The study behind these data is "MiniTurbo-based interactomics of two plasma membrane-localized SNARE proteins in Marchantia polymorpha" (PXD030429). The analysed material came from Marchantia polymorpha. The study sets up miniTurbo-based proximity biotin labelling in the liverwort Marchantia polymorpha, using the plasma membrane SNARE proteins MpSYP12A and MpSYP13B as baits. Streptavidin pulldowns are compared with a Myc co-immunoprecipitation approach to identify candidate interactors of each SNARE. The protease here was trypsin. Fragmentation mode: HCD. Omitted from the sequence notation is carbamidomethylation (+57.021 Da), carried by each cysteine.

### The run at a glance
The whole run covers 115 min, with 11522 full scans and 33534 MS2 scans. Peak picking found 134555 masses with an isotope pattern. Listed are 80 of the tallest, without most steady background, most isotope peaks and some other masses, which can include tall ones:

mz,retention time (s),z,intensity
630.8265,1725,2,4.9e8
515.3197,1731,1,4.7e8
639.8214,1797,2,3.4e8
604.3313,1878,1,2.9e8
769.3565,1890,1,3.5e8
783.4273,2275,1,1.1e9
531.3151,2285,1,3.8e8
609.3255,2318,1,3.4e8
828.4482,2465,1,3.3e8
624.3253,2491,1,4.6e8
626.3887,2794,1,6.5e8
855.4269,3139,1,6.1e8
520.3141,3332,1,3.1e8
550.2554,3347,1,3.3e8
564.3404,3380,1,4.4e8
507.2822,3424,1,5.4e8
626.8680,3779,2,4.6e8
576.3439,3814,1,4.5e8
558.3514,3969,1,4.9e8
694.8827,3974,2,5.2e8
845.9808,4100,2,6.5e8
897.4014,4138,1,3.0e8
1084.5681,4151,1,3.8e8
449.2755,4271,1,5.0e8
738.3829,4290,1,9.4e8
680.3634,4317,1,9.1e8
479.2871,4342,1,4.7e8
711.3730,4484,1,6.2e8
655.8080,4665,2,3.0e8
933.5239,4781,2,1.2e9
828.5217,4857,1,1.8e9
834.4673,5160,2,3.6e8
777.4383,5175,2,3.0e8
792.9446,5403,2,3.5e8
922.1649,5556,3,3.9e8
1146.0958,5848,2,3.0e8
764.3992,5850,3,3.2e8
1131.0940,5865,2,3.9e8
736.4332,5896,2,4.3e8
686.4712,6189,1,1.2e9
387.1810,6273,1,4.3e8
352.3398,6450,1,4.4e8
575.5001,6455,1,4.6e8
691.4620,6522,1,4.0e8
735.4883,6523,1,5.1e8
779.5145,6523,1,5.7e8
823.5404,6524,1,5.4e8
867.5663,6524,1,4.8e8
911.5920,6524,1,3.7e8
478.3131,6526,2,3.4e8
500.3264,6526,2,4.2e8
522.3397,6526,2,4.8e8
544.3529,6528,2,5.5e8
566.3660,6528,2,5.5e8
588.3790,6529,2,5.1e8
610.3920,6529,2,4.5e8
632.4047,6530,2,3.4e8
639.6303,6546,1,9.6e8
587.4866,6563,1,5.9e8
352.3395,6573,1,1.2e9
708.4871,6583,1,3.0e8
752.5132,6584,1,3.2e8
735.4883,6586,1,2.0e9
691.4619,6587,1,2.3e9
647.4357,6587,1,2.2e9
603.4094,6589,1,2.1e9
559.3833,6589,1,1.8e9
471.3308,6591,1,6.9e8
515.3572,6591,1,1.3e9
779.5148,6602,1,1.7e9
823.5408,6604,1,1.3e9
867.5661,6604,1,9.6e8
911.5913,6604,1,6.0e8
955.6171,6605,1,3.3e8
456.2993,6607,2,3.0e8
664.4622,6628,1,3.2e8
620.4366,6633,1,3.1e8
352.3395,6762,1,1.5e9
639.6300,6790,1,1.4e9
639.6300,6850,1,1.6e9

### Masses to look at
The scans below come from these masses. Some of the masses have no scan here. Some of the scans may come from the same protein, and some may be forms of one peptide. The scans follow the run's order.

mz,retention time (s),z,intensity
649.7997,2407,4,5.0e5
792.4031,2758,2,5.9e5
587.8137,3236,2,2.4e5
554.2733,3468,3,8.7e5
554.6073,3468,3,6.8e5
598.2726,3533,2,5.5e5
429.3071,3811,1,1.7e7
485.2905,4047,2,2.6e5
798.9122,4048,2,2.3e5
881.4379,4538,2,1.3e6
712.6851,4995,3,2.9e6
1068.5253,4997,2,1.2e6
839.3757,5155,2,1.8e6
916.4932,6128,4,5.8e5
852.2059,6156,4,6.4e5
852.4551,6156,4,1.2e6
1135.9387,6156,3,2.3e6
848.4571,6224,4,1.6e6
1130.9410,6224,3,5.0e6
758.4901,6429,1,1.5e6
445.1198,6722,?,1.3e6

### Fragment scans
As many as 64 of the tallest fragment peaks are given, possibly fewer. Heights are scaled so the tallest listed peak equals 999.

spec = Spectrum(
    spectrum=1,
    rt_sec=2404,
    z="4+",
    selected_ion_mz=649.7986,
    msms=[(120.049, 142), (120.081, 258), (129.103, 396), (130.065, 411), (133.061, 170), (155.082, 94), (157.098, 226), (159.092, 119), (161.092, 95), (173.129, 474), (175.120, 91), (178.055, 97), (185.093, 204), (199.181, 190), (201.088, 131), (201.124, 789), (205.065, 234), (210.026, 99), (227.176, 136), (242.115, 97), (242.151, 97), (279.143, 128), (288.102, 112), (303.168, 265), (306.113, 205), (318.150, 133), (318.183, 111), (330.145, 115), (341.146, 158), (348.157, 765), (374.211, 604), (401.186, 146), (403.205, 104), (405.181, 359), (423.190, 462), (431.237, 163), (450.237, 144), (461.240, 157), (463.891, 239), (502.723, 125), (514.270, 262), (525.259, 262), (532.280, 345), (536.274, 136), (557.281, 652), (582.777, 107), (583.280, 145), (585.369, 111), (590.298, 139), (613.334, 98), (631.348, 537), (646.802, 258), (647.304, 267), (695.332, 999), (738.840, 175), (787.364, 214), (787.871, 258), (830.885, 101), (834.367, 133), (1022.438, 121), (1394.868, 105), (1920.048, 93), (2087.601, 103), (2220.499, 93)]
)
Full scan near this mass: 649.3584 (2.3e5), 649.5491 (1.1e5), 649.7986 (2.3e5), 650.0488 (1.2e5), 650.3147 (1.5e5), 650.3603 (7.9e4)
Identified fragments: 175.120 = y1 +R | 403.205 = y5 | 557.281 = y7 +PG | 279.143 = y7^2 | 525.259 = y12^2 | 582.777 = y13^2 +D | 646.802 = y15^2 +GA | 695.332 = y16^2 +P | 463.891 = y16^3 | 738.840 = y17^2 +S | 787.364 = y18^2 +P | 830.885 = y19^2 +S | 834.367 = b7 | 1022.438 = b9 +TS | 502.723 = b9-18^2 | 161.092 = a2 | 242.115 = SPG internal | 341.146 = PGAD internal | 159.092 = W immonium | 583.280 = y13^2 M+1 | 647.304 = y15^2 M+1 | 787.871 = y18^2 M+1
Leading candidate: TSEKDSWTSPSPGADGGYSKPGGGGGR picked at isotope +1
Conf.: probable
Not ruled out: nothing close
Protein: Zinc finger CCCH domain-containing protein 19 (Mp_4g08690, A0AAF6B7U4)

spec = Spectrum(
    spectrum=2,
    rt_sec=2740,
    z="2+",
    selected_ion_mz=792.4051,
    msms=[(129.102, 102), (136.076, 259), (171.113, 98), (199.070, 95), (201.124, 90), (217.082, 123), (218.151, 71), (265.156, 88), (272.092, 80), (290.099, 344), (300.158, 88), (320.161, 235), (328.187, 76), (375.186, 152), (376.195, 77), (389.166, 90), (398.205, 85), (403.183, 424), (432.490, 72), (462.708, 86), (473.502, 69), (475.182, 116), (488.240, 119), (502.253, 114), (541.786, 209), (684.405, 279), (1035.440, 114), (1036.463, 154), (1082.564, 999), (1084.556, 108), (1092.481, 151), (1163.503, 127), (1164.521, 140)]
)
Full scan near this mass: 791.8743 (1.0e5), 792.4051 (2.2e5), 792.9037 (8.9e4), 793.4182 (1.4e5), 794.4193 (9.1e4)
Identified fragments: 1082.564 = y11 | 541.786 = y11^2 | 290.099 = b3 +SSD | 403.183 = b4 +I | 502.253 = b5 +V | 272.092 = b3-18 | 375.186 = a4 | 328.187 = DIV internal
Leading candidate: SSDIVPSGSSPAPVQR
Conf.: uncertain
Not ruled out: nothing close
Protein: Virilizer N-terminal domain-containing protein (AXG93_2018s1290, A0A176WF42), if the peptide is right

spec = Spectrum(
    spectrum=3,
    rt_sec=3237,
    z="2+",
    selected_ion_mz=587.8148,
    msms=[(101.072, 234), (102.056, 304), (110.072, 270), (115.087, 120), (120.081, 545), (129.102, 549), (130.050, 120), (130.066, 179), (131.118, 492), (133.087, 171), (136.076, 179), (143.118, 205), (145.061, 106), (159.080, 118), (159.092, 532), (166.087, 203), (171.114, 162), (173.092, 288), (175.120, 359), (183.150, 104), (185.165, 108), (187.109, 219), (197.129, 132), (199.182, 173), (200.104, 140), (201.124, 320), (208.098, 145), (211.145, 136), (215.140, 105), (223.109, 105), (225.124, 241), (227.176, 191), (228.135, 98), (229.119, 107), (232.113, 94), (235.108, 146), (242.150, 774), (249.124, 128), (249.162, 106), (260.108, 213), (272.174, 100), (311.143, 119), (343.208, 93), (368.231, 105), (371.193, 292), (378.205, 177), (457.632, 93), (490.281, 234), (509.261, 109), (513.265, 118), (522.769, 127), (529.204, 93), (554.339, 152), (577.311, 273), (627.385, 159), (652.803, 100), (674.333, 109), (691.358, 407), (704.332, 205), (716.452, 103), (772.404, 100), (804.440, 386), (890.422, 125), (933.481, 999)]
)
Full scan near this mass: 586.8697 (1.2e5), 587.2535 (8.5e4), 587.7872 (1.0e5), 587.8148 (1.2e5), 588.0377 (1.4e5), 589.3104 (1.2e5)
Identified fragments: 175.120 = y1 +R | 490.281 = y4 +PAF | 577.311 = y5 +S | 691.358 = y6 +N | 804.440 = y7 +L | 933.481 = y8 +E | 242.150 = b2 +LQ | 371.193 = b3 +E | 674.333 = y6-17 | 522.769 = y9-17^2 | 225.124 = b2-17 | 101.072 = Q immonium | 102.056 = E immonium | 120.081 = F immonium
Leading candidate: LQELNSPAFR
Conf.: secure
Not ruled out: nothing close
Protein: Zinc finger CCCH domain-containing protein 19 (Mp_4g08690, A0AAF6B7U4)

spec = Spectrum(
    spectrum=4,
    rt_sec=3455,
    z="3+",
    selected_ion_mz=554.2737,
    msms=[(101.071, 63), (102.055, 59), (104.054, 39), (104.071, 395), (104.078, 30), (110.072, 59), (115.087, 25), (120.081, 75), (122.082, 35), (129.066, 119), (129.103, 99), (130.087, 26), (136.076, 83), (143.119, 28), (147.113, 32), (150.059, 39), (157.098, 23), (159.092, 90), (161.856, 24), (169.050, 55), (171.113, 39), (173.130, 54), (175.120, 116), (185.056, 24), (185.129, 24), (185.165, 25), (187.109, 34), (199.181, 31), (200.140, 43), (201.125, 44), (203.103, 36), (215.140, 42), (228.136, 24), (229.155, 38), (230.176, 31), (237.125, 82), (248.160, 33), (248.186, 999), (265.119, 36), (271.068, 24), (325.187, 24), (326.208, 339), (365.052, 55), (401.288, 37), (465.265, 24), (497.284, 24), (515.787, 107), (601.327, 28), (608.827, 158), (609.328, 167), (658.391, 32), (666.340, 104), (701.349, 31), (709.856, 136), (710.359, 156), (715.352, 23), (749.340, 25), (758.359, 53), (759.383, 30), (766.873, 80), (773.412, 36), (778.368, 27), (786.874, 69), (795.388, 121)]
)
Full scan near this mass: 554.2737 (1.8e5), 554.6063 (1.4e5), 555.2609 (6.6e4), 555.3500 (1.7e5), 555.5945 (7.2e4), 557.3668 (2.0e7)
Identified fragments: 175.120 = y1 +R | 401.288 = y3 +LL | 658.391 = y5 +QE | 773.412 = y6 +D | 465.265 = y7^2 +R | 515.787 = y8^2 +T | 608.827 = y9^2 +W | 666.340 = y10^2 +D | 709.856 = y11^2 +S | 766.873 = y12^2 +N | 795.388 = y13^2 +G | 129.066 = b2 +AG | 701.349 = y11-17^2 | 758.359 = y12-17^2 | 786.874 = y13-17^2 | 101.071 = a2 | 102.055 = E immonium | 159.092 = W immonium | 609.328 = y9^2 M+1 | 710.359 = y11^2 M+1
Leading candidate: AGNSDWTRDQELLR
Conf.: secure
Not ruled out: nothing close
Protein: PsbP C-terminal domain-containing protein (MARPO_0075s0034, A0A2R6WM34)

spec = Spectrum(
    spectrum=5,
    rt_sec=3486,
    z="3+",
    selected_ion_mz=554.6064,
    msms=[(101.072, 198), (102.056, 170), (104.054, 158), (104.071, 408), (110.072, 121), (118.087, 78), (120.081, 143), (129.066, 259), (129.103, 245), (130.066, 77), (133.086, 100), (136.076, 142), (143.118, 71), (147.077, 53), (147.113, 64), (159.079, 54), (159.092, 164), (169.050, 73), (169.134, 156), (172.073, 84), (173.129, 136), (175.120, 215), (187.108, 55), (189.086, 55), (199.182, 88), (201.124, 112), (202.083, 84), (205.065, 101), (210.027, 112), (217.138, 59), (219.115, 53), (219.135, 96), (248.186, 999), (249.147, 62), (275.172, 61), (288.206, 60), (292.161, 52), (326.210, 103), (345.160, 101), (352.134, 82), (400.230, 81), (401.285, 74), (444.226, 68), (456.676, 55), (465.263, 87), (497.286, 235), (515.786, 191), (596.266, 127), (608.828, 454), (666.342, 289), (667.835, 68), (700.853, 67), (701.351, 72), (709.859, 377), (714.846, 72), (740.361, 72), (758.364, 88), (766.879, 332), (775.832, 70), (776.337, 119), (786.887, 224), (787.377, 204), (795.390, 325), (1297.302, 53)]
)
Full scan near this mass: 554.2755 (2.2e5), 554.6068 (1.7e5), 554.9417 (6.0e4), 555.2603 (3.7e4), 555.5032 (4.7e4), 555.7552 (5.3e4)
Identified fragments: 175.120 = y1 +R | 288.206 = y2 +L | 401.285 = y3 +L | 465.263 = y7^2 | 515.786 = y8^2 +T | 608.828 = y9^2 +W | 666.342 = y10^2 +D | 709.859 = y11^2 +S | 766.879 = y12^2 +N | 795.390 = y13^2 +G | 129.066 = b2 +AG | 700.853 = y11-18^2 | 701.351 = y11-17^2 | 758.364 = y12-17^2 | 101.072 = a2 | 102.056 = E immonium | 159.092 = W immonium
Leading candidate: AGNSDWTRDQELLR picked at isotope +1
Conf.: secure
Not ruled out: nothing close
Protein: PsbP C-terminal domain-containing protein (MARPO_0075s0034, A0A2R6WM34)

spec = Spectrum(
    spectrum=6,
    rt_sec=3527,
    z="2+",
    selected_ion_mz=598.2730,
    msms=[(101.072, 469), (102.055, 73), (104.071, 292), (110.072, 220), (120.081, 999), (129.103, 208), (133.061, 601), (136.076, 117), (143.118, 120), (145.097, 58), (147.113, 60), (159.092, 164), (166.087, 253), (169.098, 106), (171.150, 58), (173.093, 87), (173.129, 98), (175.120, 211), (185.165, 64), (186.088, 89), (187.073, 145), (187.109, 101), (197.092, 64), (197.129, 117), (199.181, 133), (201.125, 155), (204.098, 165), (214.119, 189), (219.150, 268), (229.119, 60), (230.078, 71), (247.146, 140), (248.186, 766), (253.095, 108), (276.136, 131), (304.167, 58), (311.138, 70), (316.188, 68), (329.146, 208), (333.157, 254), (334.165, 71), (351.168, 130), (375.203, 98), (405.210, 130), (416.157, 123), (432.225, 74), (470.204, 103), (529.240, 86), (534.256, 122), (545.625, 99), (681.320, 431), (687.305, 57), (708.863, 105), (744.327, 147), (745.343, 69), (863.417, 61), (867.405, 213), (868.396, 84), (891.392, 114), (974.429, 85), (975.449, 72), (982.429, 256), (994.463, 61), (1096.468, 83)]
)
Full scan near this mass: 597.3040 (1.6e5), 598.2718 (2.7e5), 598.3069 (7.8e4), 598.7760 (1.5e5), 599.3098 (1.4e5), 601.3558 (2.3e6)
Identified fragments: 175.120 = y1 +R | 304.167 = y2 +E | 405.210 = y3 +T | 534.256 = y4 +E | 681.320 = y5 +F | 867.405 = y6 +W | 982.429 = y7 +D | 1096.468 = y8 +N | 214.119 = b2 +VN | 329.146 = b3 +D | 197.092 = b2-17 | 311.138 = b3-18 | 416.157 = NDW internal | 102.055 = E immonium | 120.081 = F immonium | 159.092 = W immonium
Leading candidate: VNDWFETER
Conf.: secure
Not ruled out: nothing close
Protein: Zinc finger CCCH domain-containing protein 19 (Mp_4g08690, A0AAF6B7U4)

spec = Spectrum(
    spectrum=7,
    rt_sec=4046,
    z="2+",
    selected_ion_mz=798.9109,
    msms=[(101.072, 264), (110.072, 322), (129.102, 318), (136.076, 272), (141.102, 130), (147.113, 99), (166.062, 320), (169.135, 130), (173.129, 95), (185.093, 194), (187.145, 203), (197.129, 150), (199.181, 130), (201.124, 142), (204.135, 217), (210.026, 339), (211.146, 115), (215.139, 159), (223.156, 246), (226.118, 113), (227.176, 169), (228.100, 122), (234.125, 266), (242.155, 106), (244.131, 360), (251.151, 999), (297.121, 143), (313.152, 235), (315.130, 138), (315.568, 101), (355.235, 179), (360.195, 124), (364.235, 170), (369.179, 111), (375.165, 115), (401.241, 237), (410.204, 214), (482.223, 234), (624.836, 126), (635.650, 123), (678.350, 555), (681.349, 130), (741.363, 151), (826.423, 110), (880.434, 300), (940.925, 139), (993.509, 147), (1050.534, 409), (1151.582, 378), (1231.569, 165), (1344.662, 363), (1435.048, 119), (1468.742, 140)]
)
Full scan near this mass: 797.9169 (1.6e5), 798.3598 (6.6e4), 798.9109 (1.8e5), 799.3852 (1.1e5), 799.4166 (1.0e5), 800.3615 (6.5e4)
Identified fragments: 147.113 = y1 +K | 204.135 = y2 +G | 482.223 = y4 +YD | 678.350 = y6 +PV | 880.434 = y8 +TT | 993.509 = y9 +L | 1050.534 = y10 +G | 1151.582 = y11 +T | 129.102 = y1-18 | 228.100 = b3-18 | 315.130 = b4-18 | 136.076 = Y immonium
Leading candidate: GSTSLTGLTTPVYDGK
Conf.: secure
Not ruled out: nothing close
Protein: Zinc finger CCCH domain-containing protein 19 (Mp_4g08690, A0AAF6B7U4)

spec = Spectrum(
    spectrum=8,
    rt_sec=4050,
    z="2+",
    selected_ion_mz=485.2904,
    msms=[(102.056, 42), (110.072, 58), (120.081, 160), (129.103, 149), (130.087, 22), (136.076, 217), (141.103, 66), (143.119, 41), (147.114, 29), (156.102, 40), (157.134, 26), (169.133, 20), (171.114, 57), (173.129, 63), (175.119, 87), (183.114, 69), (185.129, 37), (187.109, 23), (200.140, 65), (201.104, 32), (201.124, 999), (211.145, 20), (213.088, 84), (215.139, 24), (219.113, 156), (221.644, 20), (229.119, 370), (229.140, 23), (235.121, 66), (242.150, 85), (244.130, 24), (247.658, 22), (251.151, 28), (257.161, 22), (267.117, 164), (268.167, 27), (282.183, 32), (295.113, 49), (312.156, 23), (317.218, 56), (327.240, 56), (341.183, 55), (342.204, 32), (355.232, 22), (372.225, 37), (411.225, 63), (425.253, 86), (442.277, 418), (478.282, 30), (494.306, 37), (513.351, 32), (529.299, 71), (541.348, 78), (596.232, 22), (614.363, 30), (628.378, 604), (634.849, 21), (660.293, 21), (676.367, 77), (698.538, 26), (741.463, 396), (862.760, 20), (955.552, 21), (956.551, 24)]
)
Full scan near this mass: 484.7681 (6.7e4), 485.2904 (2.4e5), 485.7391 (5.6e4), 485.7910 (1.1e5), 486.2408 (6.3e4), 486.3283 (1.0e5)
Identified fragments: 175.119 = y1 +R | 442.277 = y4 +PAV | 221.644 = y4^2 | 541.348 = y5 +V | 628.378 = y6 +S | 741.463 = y7 +I | 229.119 = b2 +DI | 342.204 = b3 +I | 257.161 = y2-17 | 425.253 = y4-17 | 411.225 = b4-18 | 201.124 = a2 | 143.119 = AV-28 internal | 171.114 = AV internal | 187.109 = SV internal | 268.167 = VPA internal
Leading candidate: DIISVPAVR
Conf.: secure
Not ruled out: nothing close
Protein: Zinc finger CCCH domain-containing protein 19 (Mp_4g08690, A0AAF6B7U4)

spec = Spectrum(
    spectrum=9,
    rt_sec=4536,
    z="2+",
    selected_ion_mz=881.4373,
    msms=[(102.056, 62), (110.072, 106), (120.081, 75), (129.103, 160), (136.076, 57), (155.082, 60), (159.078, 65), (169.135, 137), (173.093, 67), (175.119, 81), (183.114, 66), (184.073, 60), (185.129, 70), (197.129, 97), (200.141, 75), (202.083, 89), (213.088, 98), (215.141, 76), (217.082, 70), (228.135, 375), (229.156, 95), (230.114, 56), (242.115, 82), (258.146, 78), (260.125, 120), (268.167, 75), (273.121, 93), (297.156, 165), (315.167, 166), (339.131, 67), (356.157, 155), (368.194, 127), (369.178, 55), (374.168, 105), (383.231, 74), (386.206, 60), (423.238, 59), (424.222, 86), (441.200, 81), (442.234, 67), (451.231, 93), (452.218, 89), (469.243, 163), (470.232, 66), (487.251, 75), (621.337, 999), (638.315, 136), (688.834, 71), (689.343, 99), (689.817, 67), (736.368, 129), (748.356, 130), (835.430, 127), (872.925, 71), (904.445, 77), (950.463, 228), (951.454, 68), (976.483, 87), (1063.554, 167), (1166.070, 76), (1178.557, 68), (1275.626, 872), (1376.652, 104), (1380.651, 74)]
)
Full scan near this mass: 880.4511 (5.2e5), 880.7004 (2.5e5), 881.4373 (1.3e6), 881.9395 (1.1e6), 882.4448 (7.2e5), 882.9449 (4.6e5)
Identified fragments: 175.119 = y1 +R | 423.238 = y3 +TF | 621.337 = y5 +PT | 736.368 = y6 +D | 835.430 = y7 +V | 950.463 = y8 +D | 1063.554 = y9 +I | 1178.557 = y10 +D | 1275.626 = y11 +P | 638.315 = y11^2 | 1376.652 = y12 +T | 688.834 = y12^2 | 228.135 = b2 +LN | 315.167 = b3 +S | 386.206 = b4 +A | 487.251 = b5 +T | 297.156 = b3-18 | 368.194 = b4-18 | 369.178 = b4-17 | 469.243 = b5-18 | 470.232 = b5-17 | 200.141 = a2 | 872.925 = prec-17^2 | 155.082 = AT-18 internal | 159.078 = SA internal | 173.093 = AT internal | 184.073 = NS-18 internal | 202.083 = NS internal | 213.088 = PD internal | 242.115 = SAT-18 internal | 260.125 = SAT internal | 273.121 = NSA internal | 374.168 = NSAT internal | 441.200 = PDID internal | 120.081 = F immonium
Leading candidate: LNSATPDIDVDPTTFR
Conf.: secure
Not ruled out: nothing close
Protein: urease (AXG93_2253s1060, A0A176VU74)

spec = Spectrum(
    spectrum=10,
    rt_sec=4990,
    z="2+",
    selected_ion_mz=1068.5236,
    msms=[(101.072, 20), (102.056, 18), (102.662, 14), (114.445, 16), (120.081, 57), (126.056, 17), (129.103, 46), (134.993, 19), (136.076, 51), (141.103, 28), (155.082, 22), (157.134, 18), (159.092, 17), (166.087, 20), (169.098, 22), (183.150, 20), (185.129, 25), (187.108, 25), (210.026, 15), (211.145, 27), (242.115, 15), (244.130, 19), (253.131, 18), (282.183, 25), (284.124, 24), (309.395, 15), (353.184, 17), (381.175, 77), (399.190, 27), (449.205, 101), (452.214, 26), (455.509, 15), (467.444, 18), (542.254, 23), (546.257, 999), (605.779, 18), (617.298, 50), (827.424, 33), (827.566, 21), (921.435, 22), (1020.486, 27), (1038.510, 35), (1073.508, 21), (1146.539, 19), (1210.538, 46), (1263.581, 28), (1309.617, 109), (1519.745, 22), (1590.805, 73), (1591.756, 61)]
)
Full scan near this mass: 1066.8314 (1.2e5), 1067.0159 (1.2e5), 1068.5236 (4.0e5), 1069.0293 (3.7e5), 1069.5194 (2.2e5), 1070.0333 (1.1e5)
Identified fragments: 166.087 = y1 +F | 449.205 = y4 +PGE | 546.257 = y5 +P | 617.298 = y6 +A | 827.424 = y8 +PL | 1038.510 = b9 | 1210.538 = b11 +GD | 605.779 = b11^2 | 1309.617 = b12 +V | 1519.745 = b14 +PL | 1590.805 = b15 +A | 1020.486 = b9-18 | 141.103 = AP-28 internal | 155.082 = PG internal | 157.134 = LA-28 internal | 169.098 = AP internal | 183.150 = PL-28 internal | 185.129 = LA internal | 211.145 = PL internal | 282.183 = PLA internal | 284.124 = PGE internal | 381.175 = PPGE internal | 102.056 = E immonium | 120.081 = F immonium
Leading candidate: HVHESFSTIGDVPLAPPGEF
Conf.: probable
Not ruled out: nothing close
Protein: PsbP C-terminal domain-containing protein (MARPO_0075s0034, A0A2R6WM34)

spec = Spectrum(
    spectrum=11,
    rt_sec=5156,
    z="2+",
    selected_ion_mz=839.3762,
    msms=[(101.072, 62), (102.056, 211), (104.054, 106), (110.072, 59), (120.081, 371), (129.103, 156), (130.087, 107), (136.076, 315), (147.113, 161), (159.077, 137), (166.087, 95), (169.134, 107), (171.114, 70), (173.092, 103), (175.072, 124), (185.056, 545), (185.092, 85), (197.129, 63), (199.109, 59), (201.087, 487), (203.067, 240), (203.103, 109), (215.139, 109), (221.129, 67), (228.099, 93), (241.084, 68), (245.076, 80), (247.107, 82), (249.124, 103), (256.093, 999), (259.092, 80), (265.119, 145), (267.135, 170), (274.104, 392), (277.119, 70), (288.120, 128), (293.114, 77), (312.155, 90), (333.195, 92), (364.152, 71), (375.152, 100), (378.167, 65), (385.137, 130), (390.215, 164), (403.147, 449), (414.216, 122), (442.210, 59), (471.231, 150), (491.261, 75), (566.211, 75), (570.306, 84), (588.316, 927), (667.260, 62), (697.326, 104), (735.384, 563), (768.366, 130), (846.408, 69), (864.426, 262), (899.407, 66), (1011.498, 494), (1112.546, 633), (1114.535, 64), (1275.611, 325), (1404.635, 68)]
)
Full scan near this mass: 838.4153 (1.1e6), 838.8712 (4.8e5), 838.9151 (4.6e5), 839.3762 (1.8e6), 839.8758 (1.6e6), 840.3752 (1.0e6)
Identified fragments: 147.113 = y1 +K | 333.195 = y2 +W | 390.215 = y3 +G | 491.261 = y4 +T | 588.316 = y5 +P | 735.384 = y6 +F | 864.426 = y7 +E | 1011.498 = y8 +F | 1112.546 = y9 +T | 1275.611 = y10 +Y | 203.067 = b2 +DS | 274.104 = b3 +A | 403.147 = b4 +E | 566.211 = b5 +Y | 667.260 = b6 +T | 129.103 = y1-18 | 130.087 = y1-17 | 570.306 = y5-18 | 185.056 = b2-18 | 256.093 = b3-18 | 385.137 = b4-18 | 175.072 = a2 | 375.152 = a4 | 159.077 = SA internal | 171.114 = PT-28 internal | 173.092 = AE-28 internal | 199.109 = PT internal | 201.087 = AE internal | 221.129 = TF-28 internal | 247.107 = YT-18 internal | 249.124 = TF internal | 265.119 = YT internal | 277.119 = FE internal | 288.120 = SAE internal | 293.114 = EY internal | 364.152 = AEY internal | 378.167 = TFE internal | 442.210 = PTGW internal | 102.056 = E immonium | 120.081 = F immonium | 136.076 = Y immonium
Leading candidate: DSAEYTFEFPTGWK
Conf.: secure
Not ruled out: nothing close
Protein: PsbP C-terminal domain-containing protein (MARPO_0075s0034, A0A2R6WM34)

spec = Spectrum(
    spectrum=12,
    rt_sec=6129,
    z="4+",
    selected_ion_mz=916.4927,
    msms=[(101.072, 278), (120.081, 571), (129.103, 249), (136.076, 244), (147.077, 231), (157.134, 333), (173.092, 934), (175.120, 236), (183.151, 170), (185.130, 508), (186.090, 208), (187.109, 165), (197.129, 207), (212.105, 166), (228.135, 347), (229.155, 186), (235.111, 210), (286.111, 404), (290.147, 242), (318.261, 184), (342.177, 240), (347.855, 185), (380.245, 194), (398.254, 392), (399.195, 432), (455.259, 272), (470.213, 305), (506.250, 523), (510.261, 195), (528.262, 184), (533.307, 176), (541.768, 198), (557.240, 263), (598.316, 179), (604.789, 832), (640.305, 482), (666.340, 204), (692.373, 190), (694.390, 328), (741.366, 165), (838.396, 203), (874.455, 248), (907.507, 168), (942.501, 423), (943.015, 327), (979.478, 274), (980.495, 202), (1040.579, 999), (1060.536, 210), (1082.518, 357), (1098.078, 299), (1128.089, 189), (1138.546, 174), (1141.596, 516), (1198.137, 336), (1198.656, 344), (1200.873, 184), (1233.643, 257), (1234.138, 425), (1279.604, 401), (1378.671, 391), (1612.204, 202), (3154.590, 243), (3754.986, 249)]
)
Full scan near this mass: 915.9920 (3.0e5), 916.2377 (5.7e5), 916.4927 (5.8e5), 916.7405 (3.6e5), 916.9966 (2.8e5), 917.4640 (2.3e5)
Identified fragments: 175.120 = y1 +R | 290.147 = y2 +D | 1060.536 = y10 | 942.501 = y17^2 | 1040.579 = y19^2 +PV | 1098.078 = y20^2 +D | 1141.596 = y21^2 +S | 1198.137 = y22^2 +L | 1233.643 = y23^2 +A | 185.130 = b2 +LA | 741.366 = b7 | 1082.518 = b10 +LNN | 3154.590 = b30-18 | 157.134 = a2 | 342.177 = LNN internal | 455.259 = LNNL internal | 557.240 = PMDNV internal | 101.072 = Q immonium | 1234.138 = y23^2 M+1
Leading candidate: LAPMDNVLNNLALSDPVLQDILQLADGNITAKDR picked at isotope +2
Conf.: probable
Not ruled out: nothing close
Protein: PsbP C-terminal domain-containing protein (MARPO_0075s0034, A0A2R6WM34)

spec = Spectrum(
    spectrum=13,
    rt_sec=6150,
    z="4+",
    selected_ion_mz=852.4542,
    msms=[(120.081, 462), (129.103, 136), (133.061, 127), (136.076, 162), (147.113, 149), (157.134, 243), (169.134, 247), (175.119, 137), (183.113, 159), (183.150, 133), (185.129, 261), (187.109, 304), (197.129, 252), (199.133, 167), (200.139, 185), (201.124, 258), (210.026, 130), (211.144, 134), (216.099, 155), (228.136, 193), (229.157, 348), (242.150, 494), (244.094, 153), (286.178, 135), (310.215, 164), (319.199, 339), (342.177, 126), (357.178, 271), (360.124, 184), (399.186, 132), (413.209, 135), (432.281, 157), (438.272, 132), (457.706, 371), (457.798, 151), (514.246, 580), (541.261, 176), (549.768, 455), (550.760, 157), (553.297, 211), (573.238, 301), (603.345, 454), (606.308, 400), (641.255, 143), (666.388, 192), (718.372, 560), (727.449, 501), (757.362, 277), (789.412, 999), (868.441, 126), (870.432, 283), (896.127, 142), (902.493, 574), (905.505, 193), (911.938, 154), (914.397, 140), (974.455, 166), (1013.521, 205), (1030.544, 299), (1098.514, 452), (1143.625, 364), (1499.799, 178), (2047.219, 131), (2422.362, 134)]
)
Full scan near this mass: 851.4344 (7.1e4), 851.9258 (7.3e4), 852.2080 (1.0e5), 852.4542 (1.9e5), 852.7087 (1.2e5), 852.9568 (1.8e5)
Identified fragments: 147.113 = y1 +K | 319.199 = y3 +TA | 432.281 = y4 +I | 603.345 = y6 +GN | 718.372 = y7 +D | 789.412 = y8 +A | 902.493 = y9 +L | 1030.544 = y10 +Q | 1143.625 = y11 +L | 1499.799 = y14 +QDI | 2422.362 = y23 | 185.129 = b2 +LA | 757.362 = b7 | 870.432 = b8 +L | 1098.514 = b10 +NN | 129.103 = y1-18 | 200.139 = y2-18 | 201.124 = y2-17 | 1013.521 = y10-17 | 641.255 = b6-17 | 157.134 = a2 | 244.094 = ADG internal | 286.178 = ITA internal | 310.215 = PVL internal | 342.177 = LNN internal | 357.178 = LQD internal | 360.124 = PM[+15.9949]D internal | 399.186 = SDPV internal | 438.272 = PVLQ internal | 553.297 = PVLQD internal
Leading candidate: LAPM[+15.9949]DNVLNNLALSDPVLQDILQLADGNITAK picked at isotope +1
Conf.: probable
Not ruled out: nothing close
Protein: PsbP C-terminal domain-containing protein (MARPO_0075s0034, A0A2R6WM34)

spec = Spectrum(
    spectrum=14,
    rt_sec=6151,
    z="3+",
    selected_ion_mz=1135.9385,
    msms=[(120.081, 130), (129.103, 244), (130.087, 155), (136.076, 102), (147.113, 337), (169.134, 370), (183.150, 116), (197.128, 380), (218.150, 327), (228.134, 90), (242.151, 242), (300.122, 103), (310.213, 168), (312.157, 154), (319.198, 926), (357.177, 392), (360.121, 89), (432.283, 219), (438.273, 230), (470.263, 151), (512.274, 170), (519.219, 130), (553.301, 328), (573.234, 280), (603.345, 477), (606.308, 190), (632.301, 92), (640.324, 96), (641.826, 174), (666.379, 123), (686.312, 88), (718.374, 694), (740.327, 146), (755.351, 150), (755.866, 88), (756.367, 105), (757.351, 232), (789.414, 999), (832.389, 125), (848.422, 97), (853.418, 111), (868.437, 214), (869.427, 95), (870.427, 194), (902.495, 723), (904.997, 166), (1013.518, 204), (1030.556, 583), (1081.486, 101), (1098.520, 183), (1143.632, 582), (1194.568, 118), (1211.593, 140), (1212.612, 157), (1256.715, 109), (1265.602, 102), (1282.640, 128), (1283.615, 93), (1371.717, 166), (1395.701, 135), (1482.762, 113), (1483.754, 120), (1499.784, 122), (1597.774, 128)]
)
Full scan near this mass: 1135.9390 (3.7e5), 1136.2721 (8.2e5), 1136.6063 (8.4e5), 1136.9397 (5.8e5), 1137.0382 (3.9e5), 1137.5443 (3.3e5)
Identified fragments: 147.113 = y1 +K | 218.150 = y2 +A | 319.198 = y3 +T | 432.283 = y4 +I | 603.345 = y6 +GN | 718.374 = y7 +D | 789.414 = y8 +A | 902.495 = y9 +L | 1030.556 = y10 +Q | 1143.632 = y11 +L | 1256.715 = y12 +I | 1499.784 = y14 +QD | 904.997 = y17^2 +PVL | 757.351 = b7 | 870.427 = b8 +L | 1098.520 = b10 +NN | 1211.593 = b11 +L | 1282.640 = b12 +A | 1482.762 = b14 +LS | 1597.774 = b15 +D | 129.103 = y1-18 | 130.087 = y1-17 | 1013.518 = y10-17 | 740.327 = b7-17 | 853.418 = b8-17 | 1081.486 = b10-17 | 1194.568 = b11-17 | 1265.602 = b12-17 | 169.134 = PV-28 internal | 197.128 = PV internal | 228.134 = LN internal | 242.151 = LQ internal | 310.213 = PVL internal | 357.177 = LQD internal | 360.121 = PM[+15.9949]D internal | 438.273 = PVLQ internal | 470.263 = LQDI internal | 573.234 = PM[+15.9949]DNV internal | 666.379 = PVLQDI internal | 686.312 = PM[+15.9949]DNVL internal | 1483.754 = b14 M+1
Leading candidate: LAPM[+15.9949]DNVLNNLALSDPVLQDILQLADGNITAK
Conf.: secure
Not ruled out: nothing close
Protein: PsbP C-terminal domain-containing protein (MARPO_0075s0034, A0A2R6WM34)

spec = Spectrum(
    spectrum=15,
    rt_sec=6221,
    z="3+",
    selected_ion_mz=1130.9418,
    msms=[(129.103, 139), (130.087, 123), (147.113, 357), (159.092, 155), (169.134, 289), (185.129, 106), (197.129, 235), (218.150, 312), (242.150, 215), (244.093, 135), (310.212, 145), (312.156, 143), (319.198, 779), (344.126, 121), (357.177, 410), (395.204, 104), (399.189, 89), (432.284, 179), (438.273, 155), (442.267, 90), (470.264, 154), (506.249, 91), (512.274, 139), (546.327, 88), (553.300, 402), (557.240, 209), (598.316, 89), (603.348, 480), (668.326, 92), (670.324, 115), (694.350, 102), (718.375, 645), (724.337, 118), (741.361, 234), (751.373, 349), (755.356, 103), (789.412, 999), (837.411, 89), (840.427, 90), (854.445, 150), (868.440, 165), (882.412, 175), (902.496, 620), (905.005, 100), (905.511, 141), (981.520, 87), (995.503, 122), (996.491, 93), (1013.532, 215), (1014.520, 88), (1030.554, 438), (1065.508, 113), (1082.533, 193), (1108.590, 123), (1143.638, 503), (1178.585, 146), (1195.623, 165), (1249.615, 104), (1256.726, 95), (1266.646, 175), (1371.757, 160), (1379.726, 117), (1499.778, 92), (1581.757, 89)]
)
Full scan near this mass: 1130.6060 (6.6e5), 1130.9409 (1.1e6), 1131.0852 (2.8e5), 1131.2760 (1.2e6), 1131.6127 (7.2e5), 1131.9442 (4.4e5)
Identified fragments: 147.113 = y1 +K | 218.150 = y2 +A | 319.198 = y3 +T | 432.284 = y4 +I | 546.327 = y5 +N | 603.348 = y6 +G | 718.375 = y7 +D | 789.412 = y8 +A | 395.204 = y8^2 | 902.496 = y9 +L | 1030.554 = y10 +Q | 1143.638 = y11 +L | 1256.726 = y12 +I | 1371.757 = y13 +D | 905.005 = y17^2 | 185.129 = b2 +LA | 741.361 = b7 | 854.445 = b8 +L | 1082.533 = b10 +NN | 1195.623 = b11 +L | 1266.646 = b12 +A | 1379.726 = b13 +L | 129.103 = y1-18 | 130.087 = y1-17 | 1013.532 = y10-17 | 724.337 = b7-17 | 837.411 = b8-17 | 1065.508 = b10-17 | 1178.585 = b11-17 | 1249.615 = b12-17 | 169.134 = PV-28 internal | 197.129 = PV internal | 242.150 = LQ internal | 244.093 = QD internal | 310.212 = PVL internal | 312.156 = DPV internal | 344.126 = PMD internal | 357.177 = LQD internal | 399.189 = SDPV internal | 438.273 = PVLQ internal | 470.264 = LQDI internal | 553.300 = PVLQD internal | 557.240 = PMDNV internal | 670.324 = PMDNVL internal | 905.511 = y17^2 M+1
Leading candidate: LAPMDNVLNNLALSDPVLQDILQLADGNITAK picked at isotope +1
Conf.: secure
Not ruled out: nothing close
Protein: PsbP C-terminal domain-containing protein (MARPO_0075s0034, A0A2R6WM34)

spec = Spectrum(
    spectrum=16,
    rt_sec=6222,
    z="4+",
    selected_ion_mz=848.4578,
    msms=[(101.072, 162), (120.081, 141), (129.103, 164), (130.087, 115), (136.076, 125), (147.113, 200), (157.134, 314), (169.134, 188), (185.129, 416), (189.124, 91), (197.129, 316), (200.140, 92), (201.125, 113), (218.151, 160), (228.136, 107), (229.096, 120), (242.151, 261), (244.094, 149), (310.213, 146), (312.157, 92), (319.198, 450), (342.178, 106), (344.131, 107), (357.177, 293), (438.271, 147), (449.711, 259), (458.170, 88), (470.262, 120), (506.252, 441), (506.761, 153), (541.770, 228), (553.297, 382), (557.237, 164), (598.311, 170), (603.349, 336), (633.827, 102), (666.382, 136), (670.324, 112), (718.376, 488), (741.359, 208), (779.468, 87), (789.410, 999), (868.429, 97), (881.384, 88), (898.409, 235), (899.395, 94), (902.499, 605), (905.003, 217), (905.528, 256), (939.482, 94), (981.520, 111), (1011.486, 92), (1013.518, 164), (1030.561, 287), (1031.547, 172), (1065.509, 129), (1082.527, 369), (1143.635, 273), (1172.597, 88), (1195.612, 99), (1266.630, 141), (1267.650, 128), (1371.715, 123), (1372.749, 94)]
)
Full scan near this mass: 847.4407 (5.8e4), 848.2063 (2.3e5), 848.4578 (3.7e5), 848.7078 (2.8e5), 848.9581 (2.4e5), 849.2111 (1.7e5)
Identified fragments: 147.113 = y1 +K | 218.151 = y2 +A | 319.198 = y3 +T | 603.349 = y6 +GNI | 718.376 = y7 +D | 789.410 = y8 +A | 902.499 = y9 +L | 1030.561 = y10 +Q | 1143.635 = y11 +L | 905.003 = y17^2 | 185.129 = b2 +LA | 741.359 = b7 | 1082.527 = b10 +LNN | 1195.612 = b11 +L | 1266.630 = b12 +A | 129.103 = y1-18 | 130.087 = y1-17 | 200.140 = y2-18 | 201.125 = y2-17 | 1013.518 = y10-17 | 1065.509 = b10-17 | 157.134 = a2 | 169.134 = PV-28 internal | 197.129 = PV internal | 228.136 = LN internal | 242.151 = LQ internal | 244.094 = QD internal | 310.213 = PVL internal | 312.157 = DPV internal | 342.178 = LNN internal | 357.177 = LQD internal | 438.271 = PVLQ internal | 458.170 = PMDN internal | 470.262 = LQDI internal | 553.297 = PVLQD internal | 557.237 = PMDNV internal | 666.382 = PVLQDI internal | 670.324 = PMDNVL internal | 101.072 = Q immonium
Leading candidate: LAPMDNVLNNLALSDPVLQDILQLADGNITAK picked at isotope +1
Conf.: probable
Not ruled out: nothing close
Protein: PsbP C-terminal domain-containing protein (MARPO_0075s0034, A0A2R6WM34)

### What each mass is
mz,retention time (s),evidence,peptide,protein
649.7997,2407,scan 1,TSEKDSWTSPSPGADGGYSKPGGGGGR picked at isotope +1,Zinc finger CCCH domain-containing protein 19 (A0AAF6B7U4)
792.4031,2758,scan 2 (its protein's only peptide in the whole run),SSDIVPSGSSPAPVQR (uncertain),"Virilizer N-terminal domain-containing protein (A0A176WF42), if the peptide is right (rests on one peptide)"
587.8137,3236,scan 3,LQELNSPAFR,Zinc finger CCCH domain-containing protein 19 (A0AAF6B7U4)
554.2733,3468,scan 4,AGNSDWTRDQELLR,PsbP C-terminal domain-containing protein (A0A2R6WM34)
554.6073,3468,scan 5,AGNSDWTRDQELLR picked at isotope +1,PsbP C-terminal domain-containing protein (A0A2R6WM34)
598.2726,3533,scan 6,VNDWFETER,Zinc finger CCCH domain-containing protein 19 (A0AAF6B7U4)
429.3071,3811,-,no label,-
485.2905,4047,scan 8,DIISVPAVR,Zinc finger CCCH domain-containing protein 19 (A0AAF6B7U4)
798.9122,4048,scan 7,GSTSLTGLTTPVYDGK,Zinc finger CCCH domain-containing protein 19 (A0AAF6B7U4)
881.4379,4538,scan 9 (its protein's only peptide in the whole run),LNSATPDIDVDPTTFR,urease (A0A176VU74) (rests on one peptide)
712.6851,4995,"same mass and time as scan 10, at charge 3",HVHESFSTIGDVPLAPPGEF,PsbP C-terminal domain-containing protein (A0A2R6WM34)
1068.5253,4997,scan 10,HVHESFSTIGDVPLAPPGEF,PsbP C-terminal domain-containing protein (A0A2R6WM34)
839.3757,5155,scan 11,DSAEYTFEFPTGWK,PsbP C-terminal domain-containing protein (A0A2R6WM34)
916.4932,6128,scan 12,LAPMDNVLNNLALSDPVLQDILQLADGNITAKDR picked at isotope +2,PsbP C-terminal domain-containing protein (A0A2R6WM34)
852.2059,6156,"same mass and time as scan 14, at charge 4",LAPM[+15.9949]DNVLNNLALSDPVLQDILQLADGNITAK,PsbP C-terminal domain-containing protein (A0A2R6WM34)
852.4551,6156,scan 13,LAPM[+15.9949]DNVLNNLALSDPVLQDILQLADGNITAK picked at isotope +1,PsbP C-terminal domain-containing protein (A0A2R6WM34)
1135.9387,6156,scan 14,LAPM[+15.9949]DNVLNNLALSDPVLQDILQLADGNITAK,PsbP C-terminal domain-containing protein (A0A2R6WM34)
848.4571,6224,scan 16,LAPMDNVLNNLALSDPVLQDILQLADGNITAK picked at isotope +1,PsbP C-terminal domain-containing protein (A0A2R6WM34)
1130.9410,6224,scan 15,LAPMDNVLNNLALSDPVLQDILQLADGNITAK picked at isotope +1,PsbP C-terminal domain-containing protein (A0A2R6WM34)
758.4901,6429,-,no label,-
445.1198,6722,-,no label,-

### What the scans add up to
- Scans 1, 3, 6, 7 and 8: 5 peptides of Zinc finger CCCH domain-containing protein 19 (Mp_4g08690, A0AAF6B7U4). These scans cover residues 1035-1043, 1069-1078, 1266-1281, 1460-1468 and 1528-1554 of its 1620 residues.
- Scans 4, 5, 10, 11, 12, 13, 14, 15 and 16: 5 peptides of PsbP C-terminal domain-containing protein (MARPO_0075s0034, A0A2R6WM34). These scans cover residues 168-181, 220-253 and 291-324 of its 324 residues.